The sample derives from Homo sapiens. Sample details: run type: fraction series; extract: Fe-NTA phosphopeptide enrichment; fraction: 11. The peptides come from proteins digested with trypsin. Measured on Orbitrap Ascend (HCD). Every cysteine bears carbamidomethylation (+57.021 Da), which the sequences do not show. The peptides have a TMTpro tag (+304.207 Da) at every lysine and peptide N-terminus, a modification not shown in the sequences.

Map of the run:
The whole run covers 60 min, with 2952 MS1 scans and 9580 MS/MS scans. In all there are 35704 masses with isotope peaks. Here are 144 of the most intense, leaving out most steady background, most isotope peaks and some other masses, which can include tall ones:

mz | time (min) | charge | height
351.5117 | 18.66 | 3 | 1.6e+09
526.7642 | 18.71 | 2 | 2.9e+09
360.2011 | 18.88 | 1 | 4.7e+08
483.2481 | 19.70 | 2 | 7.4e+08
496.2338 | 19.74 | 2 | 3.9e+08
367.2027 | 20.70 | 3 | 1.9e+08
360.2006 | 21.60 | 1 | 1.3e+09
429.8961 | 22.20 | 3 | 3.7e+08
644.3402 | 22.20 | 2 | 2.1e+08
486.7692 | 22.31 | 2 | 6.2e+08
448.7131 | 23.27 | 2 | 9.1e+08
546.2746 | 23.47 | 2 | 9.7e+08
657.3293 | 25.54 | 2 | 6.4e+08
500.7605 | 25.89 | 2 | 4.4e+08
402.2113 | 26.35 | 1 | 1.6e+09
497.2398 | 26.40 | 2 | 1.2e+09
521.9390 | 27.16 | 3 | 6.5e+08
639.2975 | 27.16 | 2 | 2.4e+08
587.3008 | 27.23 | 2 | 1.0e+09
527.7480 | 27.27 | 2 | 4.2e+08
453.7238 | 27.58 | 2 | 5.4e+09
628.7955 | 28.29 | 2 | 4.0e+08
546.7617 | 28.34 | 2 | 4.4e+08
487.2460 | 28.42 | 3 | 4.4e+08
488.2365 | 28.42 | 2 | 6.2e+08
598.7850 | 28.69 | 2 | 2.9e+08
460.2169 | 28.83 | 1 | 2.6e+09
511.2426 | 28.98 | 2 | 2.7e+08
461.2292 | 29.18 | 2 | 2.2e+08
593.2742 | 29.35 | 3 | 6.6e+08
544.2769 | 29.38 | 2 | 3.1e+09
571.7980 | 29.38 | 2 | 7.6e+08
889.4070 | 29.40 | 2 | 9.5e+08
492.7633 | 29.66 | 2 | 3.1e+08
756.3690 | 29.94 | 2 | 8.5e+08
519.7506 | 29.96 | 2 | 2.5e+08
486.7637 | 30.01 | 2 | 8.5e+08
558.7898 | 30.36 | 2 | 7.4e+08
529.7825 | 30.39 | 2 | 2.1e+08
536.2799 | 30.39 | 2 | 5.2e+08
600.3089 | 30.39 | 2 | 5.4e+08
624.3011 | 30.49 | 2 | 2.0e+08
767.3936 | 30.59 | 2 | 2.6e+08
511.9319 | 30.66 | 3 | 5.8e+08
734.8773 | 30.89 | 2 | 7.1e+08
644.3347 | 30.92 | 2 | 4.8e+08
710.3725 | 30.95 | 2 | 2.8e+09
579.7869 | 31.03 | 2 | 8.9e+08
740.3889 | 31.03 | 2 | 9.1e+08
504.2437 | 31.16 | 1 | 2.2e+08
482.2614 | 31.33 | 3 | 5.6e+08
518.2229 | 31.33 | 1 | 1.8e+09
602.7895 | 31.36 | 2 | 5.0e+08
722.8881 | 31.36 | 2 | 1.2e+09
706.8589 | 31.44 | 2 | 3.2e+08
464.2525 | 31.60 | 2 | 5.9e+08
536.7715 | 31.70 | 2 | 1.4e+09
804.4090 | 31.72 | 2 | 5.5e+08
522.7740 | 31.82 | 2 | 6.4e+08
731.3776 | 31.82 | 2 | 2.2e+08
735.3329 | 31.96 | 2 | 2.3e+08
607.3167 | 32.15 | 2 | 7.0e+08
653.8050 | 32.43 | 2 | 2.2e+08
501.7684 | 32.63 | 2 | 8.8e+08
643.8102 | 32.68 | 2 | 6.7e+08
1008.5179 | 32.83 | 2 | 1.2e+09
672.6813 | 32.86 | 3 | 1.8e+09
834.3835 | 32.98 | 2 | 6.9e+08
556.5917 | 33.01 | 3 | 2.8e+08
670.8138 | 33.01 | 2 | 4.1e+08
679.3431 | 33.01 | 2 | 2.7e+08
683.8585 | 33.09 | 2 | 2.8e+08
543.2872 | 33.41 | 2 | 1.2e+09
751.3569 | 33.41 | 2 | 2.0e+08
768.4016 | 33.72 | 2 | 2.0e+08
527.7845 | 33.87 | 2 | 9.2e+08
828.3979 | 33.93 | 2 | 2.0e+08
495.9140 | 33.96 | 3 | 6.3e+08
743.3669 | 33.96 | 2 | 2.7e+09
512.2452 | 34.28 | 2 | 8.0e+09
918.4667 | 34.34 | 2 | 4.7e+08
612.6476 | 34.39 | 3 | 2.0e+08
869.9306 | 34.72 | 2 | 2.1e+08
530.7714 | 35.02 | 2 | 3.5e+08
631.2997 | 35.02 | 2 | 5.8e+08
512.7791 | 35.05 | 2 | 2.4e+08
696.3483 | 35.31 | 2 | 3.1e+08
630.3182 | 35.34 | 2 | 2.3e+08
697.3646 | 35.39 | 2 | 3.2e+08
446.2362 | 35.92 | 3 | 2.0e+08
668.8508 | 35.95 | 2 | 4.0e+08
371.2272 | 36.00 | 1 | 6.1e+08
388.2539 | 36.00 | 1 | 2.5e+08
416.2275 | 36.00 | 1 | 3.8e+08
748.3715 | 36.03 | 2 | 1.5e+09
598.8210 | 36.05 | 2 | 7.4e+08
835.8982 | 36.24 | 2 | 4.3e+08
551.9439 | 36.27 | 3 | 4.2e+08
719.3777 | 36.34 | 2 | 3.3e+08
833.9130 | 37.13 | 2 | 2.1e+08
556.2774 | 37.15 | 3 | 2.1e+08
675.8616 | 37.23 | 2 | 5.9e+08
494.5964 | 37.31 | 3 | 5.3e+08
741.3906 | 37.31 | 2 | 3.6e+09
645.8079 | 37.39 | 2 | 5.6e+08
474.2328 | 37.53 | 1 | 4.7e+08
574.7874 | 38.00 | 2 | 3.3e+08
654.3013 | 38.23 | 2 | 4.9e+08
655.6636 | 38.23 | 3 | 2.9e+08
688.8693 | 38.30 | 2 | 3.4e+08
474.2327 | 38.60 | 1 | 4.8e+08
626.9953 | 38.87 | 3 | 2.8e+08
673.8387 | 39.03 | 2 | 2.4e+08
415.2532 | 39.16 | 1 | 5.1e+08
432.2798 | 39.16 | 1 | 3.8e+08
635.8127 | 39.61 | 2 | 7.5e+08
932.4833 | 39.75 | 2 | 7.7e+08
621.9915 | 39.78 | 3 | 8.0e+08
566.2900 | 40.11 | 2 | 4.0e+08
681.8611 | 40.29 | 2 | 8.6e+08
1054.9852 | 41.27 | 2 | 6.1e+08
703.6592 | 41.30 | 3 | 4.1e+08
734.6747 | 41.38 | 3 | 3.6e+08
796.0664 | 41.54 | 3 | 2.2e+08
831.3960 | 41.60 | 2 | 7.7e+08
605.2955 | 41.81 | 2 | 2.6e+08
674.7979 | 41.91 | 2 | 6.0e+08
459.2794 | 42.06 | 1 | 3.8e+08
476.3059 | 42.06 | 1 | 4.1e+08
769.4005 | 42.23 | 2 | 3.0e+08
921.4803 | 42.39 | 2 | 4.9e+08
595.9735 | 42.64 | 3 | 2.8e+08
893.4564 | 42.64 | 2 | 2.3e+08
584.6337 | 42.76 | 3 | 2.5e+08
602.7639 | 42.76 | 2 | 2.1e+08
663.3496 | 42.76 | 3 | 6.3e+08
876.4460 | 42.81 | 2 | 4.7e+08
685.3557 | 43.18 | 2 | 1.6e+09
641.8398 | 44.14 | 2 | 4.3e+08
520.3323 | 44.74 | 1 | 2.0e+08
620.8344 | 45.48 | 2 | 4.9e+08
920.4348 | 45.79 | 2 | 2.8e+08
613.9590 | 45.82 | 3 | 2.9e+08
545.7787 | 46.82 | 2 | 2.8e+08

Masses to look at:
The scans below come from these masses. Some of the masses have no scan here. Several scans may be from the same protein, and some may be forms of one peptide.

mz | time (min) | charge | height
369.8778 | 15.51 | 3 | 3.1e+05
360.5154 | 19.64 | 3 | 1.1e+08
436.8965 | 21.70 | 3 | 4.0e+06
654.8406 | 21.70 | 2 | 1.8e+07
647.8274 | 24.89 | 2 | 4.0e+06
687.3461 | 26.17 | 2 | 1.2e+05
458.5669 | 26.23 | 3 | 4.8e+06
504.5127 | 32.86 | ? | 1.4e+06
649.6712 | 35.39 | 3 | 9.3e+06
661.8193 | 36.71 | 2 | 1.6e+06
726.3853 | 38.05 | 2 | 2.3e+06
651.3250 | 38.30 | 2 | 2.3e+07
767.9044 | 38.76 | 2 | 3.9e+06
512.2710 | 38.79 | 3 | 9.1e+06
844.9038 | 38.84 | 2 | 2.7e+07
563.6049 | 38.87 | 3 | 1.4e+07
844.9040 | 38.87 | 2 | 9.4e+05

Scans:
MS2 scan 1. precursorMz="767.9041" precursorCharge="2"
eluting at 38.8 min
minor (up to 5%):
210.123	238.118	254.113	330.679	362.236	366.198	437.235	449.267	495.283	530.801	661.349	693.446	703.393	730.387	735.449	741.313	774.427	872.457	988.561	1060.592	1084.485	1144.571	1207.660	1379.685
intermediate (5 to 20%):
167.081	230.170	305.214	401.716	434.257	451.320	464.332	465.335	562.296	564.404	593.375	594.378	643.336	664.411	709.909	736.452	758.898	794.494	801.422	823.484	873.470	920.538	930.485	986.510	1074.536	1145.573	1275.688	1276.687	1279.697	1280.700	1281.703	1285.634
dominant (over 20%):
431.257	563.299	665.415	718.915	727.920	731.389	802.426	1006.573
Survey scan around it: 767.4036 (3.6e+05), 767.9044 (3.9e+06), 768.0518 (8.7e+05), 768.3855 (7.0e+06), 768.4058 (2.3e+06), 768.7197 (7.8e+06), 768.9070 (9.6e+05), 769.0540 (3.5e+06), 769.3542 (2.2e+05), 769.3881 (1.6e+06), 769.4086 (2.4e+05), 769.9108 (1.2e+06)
Call: GS[+79.9663]PDTEIK
Probability correct: 0.99
Protein: a variant or close relative of Histone acetyltransferase KAT6B (KAT6B, Q8WYB5)
Ion assignments:
451.320  y1
564.404  y2
693.446  y3
794.494  y4
1006.573  y6
362.236  b1
741.313  b4
1084.485  b7
988.561  y6-H2O
431.257  b2-H3PO4
643.336  b4-H3PO4
986.510  b7-H3PO4
718.915  p-H3PO4^2
758.898  p-H2O^2
305.214  tag ion

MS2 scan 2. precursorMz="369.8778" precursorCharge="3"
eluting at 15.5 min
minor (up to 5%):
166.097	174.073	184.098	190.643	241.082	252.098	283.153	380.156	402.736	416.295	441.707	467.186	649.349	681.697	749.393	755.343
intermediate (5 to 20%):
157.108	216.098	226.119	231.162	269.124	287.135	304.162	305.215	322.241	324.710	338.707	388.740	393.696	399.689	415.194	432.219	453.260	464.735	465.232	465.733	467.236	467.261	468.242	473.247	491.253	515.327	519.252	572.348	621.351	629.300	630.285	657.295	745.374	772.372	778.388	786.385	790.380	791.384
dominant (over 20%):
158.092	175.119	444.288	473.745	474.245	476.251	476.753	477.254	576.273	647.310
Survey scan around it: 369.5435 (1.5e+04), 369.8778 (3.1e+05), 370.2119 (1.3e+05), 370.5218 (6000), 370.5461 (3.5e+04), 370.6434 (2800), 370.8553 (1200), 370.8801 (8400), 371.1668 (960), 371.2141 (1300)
Call: RAGSQER
Probability correct: 0.99
Protein: YLP motif-containing protein 1 (YLPM1, P49750) (or a close relative)
Ion assignments:
175.119  y1
304.162  y2
432.219  y3
519.252  y4
576.273  y5
647.310  y6
231.162  b1^2
338.707  b4^2
402.736  b5^2
467.261  b6^2
157.108  y1-H2O
158.092  y1-NH3
287.135  y2-NH3
415.194  y3-NH3
629.300  y6-H2O
630.285  y6-NH3
515.327  b2-NH3
572.348  b3-NH3
216.098  SQ internal
305.215  tag ion

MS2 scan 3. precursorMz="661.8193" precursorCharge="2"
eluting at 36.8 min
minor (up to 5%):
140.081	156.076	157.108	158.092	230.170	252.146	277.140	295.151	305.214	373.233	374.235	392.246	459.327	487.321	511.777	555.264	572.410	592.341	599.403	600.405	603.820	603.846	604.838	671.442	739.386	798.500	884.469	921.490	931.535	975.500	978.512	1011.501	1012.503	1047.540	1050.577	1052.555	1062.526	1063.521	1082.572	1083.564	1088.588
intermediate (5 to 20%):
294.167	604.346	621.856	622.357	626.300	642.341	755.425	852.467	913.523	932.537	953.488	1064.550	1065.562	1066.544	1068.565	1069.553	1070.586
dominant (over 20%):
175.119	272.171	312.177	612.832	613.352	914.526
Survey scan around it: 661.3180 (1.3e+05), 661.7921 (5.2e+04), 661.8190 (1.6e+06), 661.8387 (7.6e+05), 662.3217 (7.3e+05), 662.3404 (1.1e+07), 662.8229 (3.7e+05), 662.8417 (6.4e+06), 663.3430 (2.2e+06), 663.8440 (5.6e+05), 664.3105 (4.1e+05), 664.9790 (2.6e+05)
Call: SSYLES[+79.9663]PR
Probability correct: 0.99
Protein: YLP motif-containing protein 1 (YLPM1, P49750)
Ion assignments:
175.119  y1
272.171  y2
392.246  b1
642.341  b3
755.425  b4
884.469  b5
157.108  y1-H2O
158.092  y1-NH3
953.488  b6-H3PO4
612.832  p-H3PO4^2
305.214  tag ion

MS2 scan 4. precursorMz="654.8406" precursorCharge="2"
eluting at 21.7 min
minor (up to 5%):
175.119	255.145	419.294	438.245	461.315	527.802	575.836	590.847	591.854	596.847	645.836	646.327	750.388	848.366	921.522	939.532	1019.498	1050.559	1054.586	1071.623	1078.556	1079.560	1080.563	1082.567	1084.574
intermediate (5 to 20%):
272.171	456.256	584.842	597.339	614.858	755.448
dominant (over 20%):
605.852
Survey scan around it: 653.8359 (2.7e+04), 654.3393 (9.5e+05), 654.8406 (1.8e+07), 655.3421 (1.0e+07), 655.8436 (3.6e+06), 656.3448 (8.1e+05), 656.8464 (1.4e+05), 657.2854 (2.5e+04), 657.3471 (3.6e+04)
Call: RPQS[+79.9663]PSPR
Probability correct: 0.99
Protein: Protein SCAF11 (SCAF11, Q99590)
Ion assignments:
175.119  y1
272.171  y2
456.256  y4
848.366  y7
461.315  b1
255.145  y2-NH3
438.245  y4-H2O
750.388  y7-H3PO4
755.448  b4-H3PO4
939.532  b6-H3PO4
1019.498  b6-H2O
605.852  p-H3PO4^2
645.836  p-H2O^2
646.327  p-NH3^2

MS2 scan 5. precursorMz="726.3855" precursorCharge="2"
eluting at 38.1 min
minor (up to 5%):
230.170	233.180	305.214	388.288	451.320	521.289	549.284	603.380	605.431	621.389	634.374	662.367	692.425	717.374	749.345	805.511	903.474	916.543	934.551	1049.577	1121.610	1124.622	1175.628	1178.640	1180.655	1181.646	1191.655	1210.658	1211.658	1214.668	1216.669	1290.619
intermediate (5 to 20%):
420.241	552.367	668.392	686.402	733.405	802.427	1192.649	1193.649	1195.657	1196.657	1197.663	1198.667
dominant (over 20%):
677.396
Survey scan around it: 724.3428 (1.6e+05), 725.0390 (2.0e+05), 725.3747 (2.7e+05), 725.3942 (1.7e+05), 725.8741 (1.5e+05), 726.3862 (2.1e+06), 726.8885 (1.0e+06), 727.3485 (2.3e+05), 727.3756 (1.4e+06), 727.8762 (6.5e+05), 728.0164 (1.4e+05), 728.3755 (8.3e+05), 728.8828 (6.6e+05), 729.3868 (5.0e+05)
Call: DELAS[+79.9663]TK
Probability correct: 0.99
Protein: B-cell receptor-associated protein 31 (BCAP31, P51572)
Ion assignments:
451.320  y1
552.367  y2
420.241  b1
549.284  b2
662.367  b3
733.405  b4
621.389  y3-H3PO4
692.425  y4-H3PO4
805.511  y5-H3PO4
934.551  y6-H3PO4
802.427  b5-H3PO4
521.289  a2
634.374  a3
677.396  p-H3PO4^2
717.374  p-H2O^2
305.214  tag ion

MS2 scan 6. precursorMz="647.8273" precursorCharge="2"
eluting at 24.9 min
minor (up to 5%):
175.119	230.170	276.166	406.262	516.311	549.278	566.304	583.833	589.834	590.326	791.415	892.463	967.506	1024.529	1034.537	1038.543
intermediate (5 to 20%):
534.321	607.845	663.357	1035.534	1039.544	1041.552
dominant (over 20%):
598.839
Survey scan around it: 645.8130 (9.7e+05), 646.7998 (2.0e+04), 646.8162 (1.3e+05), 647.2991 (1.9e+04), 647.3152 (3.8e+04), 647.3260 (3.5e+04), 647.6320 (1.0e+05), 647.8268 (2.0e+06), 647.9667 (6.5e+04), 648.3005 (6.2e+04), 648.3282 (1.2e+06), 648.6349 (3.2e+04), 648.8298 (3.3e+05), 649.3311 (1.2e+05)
Call: TQPPPAGS[+79.9663]R
Probability correct: 0.99
Protein: Coiled-coil domain-containing protein 177 (CCDC177, Q9NQR7)
Ion assignments:
175.119  y1
406.262  b1
534.321  b2
566.304  y6-H3PO4
663.357  y7-H3PO4
791.415  y8-H3PO4
516.311  b2-H2O
598.839  p-H3PO4^2

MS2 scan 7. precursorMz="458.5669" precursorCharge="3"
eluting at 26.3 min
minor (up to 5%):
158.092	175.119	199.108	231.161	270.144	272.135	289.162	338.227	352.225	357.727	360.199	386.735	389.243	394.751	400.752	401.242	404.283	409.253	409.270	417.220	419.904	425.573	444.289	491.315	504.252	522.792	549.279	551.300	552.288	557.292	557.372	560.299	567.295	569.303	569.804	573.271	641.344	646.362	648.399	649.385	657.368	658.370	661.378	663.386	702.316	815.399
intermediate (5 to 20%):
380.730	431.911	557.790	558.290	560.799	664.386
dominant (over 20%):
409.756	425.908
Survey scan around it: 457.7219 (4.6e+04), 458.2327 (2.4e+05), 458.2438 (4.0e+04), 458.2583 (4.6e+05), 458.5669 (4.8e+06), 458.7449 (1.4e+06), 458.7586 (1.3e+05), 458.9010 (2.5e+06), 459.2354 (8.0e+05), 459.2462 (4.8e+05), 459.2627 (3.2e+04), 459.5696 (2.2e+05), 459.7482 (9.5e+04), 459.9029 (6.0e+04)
Call: RLES[+79.9663]SGAGGR
Probability correct: 0.99
Protein: Myeloid leukemia factor 2 (MLF2, Q15773)
Ion assignments:
175.119  y1
289.162  y3
360.199  y4
417.220  y5
504.252  y6
231.161  b1^2
352.225  b3^2
158.092  y1-NH3
272.135  y3-NH3
573.271  y7-H3PO4
702.316  y8-H3PO4
815.399  y9-H3PO4
557.372  b2-NH3
386.735  b4-H3PO4^2
522.792  b8-H3PO4^2
551.300  b9-H3PO4^2
425.908  p-H3PO4^3

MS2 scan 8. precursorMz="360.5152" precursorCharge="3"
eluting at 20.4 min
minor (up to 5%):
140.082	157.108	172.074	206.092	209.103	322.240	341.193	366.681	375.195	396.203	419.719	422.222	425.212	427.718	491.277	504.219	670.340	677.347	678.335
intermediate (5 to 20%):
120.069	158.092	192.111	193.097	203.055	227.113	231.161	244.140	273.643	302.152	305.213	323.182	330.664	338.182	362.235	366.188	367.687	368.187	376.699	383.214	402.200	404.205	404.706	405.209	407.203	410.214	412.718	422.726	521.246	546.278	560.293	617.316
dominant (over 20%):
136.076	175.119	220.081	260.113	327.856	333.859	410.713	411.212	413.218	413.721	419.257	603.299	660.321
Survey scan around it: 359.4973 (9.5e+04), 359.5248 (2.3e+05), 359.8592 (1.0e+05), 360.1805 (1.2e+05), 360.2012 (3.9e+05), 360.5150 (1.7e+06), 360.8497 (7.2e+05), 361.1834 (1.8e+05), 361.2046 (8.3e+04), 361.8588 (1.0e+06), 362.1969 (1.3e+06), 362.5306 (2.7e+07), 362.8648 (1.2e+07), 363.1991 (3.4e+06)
Call: no reliable match

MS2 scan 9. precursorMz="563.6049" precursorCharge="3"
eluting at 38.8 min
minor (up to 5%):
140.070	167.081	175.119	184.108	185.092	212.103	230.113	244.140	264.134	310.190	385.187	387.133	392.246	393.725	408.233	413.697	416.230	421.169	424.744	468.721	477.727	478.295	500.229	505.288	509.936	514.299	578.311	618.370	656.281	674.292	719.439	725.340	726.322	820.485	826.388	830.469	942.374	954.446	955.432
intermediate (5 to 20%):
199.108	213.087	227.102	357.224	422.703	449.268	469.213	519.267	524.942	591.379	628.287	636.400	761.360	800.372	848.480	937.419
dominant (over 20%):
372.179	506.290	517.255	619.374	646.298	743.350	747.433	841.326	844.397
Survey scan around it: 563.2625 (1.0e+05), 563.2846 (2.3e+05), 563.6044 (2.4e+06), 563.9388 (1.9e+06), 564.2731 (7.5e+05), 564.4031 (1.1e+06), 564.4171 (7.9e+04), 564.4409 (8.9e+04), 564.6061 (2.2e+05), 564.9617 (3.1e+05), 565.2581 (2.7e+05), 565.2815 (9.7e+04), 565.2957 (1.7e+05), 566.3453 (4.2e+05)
Call: SGGLQTPECLS[+79.9663]R
Probability correct: 0.99
Protein: Forkhead box protein K1 (FOXK1, P85037)
Ion assignments:
175.119  y1
841.326  y6
421.169  y6^2
942.374  y7
392.246  b1
449.268  b2
506.290  b3
619.374  b4
747.433  b5
848.480  b6
244.140  y2-H3PO4
357.224  y3-H3PO4
517.255  y4-H3PO4
646.298  y5-H3PO4
743.350  y6-H3PO4
372.179  y6-H3PO4^2
844.397  y7-H3PO4
422.703  y7-H3PO4^2
830.469  b6-H2O
478.295  a3
591.379  a4
719.439  a5
820.485  a6
199.108  TP internal
212.103  QT-H2O internal
227.102  PE internal
230.113  QT internal
387.133  PEC internal

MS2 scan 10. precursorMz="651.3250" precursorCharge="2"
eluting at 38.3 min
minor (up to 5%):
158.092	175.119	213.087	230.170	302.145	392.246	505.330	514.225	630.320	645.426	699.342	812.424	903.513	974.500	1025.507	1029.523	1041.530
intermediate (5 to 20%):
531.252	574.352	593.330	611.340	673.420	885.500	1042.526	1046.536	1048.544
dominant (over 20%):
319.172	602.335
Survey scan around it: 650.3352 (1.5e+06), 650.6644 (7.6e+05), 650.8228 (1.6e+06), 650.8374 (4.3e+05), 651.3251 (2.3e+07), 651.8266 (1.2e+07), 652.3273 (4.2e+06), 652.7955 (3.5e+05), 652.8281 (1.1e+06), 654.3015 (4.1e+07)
Call: SLS[+79.9663]VPDSGR
Probability correct: 0.99
Protein: GRB10-interacting GYF protein 1 (GIGYF1, O75420)
Ion assignments:
175.119  y1
319.172  y3
531.252  y5
630.320  y6
392.246  b1
505.330  b2
158.092  y1-NH3
302.145  y3-NH3
514.225  y5-NH3
699.342  y7-H3PO4
812.424  y8-H3PO4
574.352  b3-H3PO4
673.420  b4-H3PO4
885.500  b6-H3PO4
602.335  p-H3PO4^2
213.087  PD internal

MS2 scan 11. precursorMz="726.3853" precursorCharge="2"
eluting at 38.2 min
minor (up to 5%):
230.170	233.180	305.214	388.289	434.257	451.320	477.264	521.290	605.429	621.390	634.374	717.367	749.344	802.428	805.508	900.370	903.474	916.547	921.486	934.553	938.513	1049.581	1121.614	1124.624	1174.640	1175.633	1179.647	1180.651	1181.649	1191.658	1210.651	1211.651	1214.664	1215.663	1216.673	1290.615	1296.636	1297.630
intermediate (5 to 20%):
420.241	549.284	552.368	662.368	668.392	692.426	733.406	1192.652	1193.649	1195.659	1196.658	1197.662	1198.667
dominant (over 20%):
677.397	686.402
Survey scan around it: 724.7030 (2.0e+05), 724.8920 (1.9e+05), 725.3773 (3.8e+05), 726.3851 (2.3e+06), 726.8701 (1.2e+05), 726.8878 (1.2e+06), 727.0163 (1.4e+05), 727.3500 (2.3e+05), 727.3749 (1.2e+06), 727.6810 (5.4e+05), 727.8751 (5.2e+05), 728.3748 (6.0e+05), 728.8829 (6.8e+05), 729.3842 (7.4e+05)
The same precursor as scan 5 and at about the same time. Shared peaks include scan 5's b1, b2, b3, b4, y1 and y2.
Call: DELAS[+79.9663]TK
Probability correct: 0.99
Protein: B-cell receptor-associated protein 31 (BCAP31, P51572)
Ion assignments:
451.320  y1
552.368  y2
420.241  b1
549.284  b2
662.368  b3
733.406  b4
621.390  y3-H3PO4
692.426  y4-H3PO4
805.508  y5-H3PO4
934.553  y6-H3PO4
802.428  b5-H3PO4
521.290  a2
634.374  a3
677.397  p-H3PO4^2
305.214  tag ion

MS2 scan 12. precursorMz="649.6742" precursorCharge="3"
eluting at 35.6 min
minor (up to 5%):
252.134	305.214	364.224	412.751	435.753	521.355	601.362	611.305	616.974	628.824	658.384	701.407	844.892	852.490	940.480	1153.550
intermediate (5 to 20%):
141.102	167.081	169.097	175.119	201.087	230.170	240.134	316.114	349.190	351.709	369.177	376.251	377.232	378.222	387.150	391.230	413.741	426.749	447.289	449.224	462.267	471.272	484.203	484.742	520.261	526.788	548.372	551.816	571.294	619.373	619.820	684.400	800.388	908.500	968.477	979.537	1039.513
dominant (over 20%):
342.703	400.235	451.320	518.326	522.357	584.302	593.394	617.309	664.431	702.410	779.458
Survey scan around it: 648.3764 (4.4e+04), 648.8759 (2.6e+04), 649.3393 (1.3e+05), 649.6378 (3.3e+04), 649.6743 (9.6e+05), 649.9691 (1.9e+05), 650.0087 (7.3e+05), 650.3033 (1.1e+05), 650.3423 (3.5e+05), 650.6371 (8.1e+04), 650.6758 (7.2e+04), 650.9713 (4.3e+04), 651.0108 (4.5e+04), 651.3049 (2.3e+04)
Call: AAATT[+79.9663]PAAEDAAAK
Probability correct: 0.95
Protein: Neuromodulin (GAP43, P17677)
Ion assignments:
451.320  y1
522.357  y2
593.394  y3
664.431  y4
779.458  y5
908.500  y6
979.537  y7
376.251  b1
447.289  b2
518.326  b3
619.373  b4
800.388  b5
968.477  b7
1039.513  b8
601.362  b4-H2O
702.410  b5-H3PO4
940.480  a7
141.102  PA-CO internal
169.097  PA internal
201.087  AE internal
240.134  PAA internal
316.114  AED internal
369.177  PAAE internal
387.150  AAED internal
484.203  PAAED internal
305.214  tag ion

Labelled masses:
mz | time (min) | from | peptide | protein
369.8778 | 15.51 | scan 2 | RAGSQER | YLPM1 (or a close relative)
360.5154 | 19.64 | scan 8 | unknown | -
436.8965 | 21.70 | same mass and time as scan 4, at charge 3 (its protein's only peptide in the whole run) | RPQS[+79.9663]PSPR | SCAF11 (rests on one peptide)
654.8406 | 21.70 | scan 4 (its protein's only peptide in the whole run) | RPQS[+79.9663]PSPR | SCAF11 (rests on one peptide)
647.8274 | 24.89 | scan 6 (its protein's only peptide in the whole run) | TQPPPAGS[+79.9663]R | CCDC177 (rests on one peptide)
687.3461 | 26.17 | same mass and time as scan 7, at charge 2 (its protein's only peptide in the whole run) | RLES[+79.9663]SGAGGR | MLF2 (rests on one peptide)
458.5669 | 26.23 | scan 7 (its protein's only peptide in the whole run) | RLES[+79.9663]SGAGGR | MLF2 (rests on one peptide)
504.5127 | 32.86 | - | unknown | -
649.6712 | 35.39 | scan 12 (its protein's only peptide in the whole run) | AAATT[+79.9663]PAAEDAAAK | GAP43 (rests on one peptide)
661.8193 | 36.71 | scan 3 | SSYLES[+79.9663]PR | YLPM1
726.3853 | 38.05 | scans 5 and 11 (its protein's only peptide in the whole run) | DELAS[+79.9663]TK | BCAP31 (rests on one peptide)
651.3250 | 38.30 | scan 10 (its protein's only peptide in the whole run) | SLS[+79.9663]VPDSGR | GIGYF1 (rests on one peptide)
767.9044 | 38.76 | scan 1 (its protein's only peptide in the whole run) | GS[+79.9663]PDTEIK | a variant or close relative of KAT6B (rests on one peptide)
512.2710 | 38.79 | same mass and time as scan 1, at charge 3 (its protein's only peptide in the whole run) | GS[+79.9663]PDTEIK | a variant or close relative of KAT6B (rests on one peptide)
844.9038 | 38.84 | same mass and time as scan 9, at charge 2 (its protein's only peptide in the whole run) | SGGLQTPECLS[+79.9663]R | FOXK1 (rests on one peptide)
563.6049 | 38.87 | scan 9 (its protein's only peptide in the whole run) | SGGLQTPECLS[+79.9663]R | FOXK1 (rests on one peptide)
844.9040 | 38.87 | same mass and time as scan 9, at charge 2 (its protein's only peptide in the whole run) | SGGLQTPECLS[+79.9663]R | FOXK1 (rests on one peptide)

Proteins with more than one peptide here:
- Scans 2 and 3: 2 peptides of YLP motif-containing protein 1 (YLPM1, P49750). These scans cover residues 751-758 and 1116-1122 of its 2146 residues. 1 of the peptides could also come from a close relative.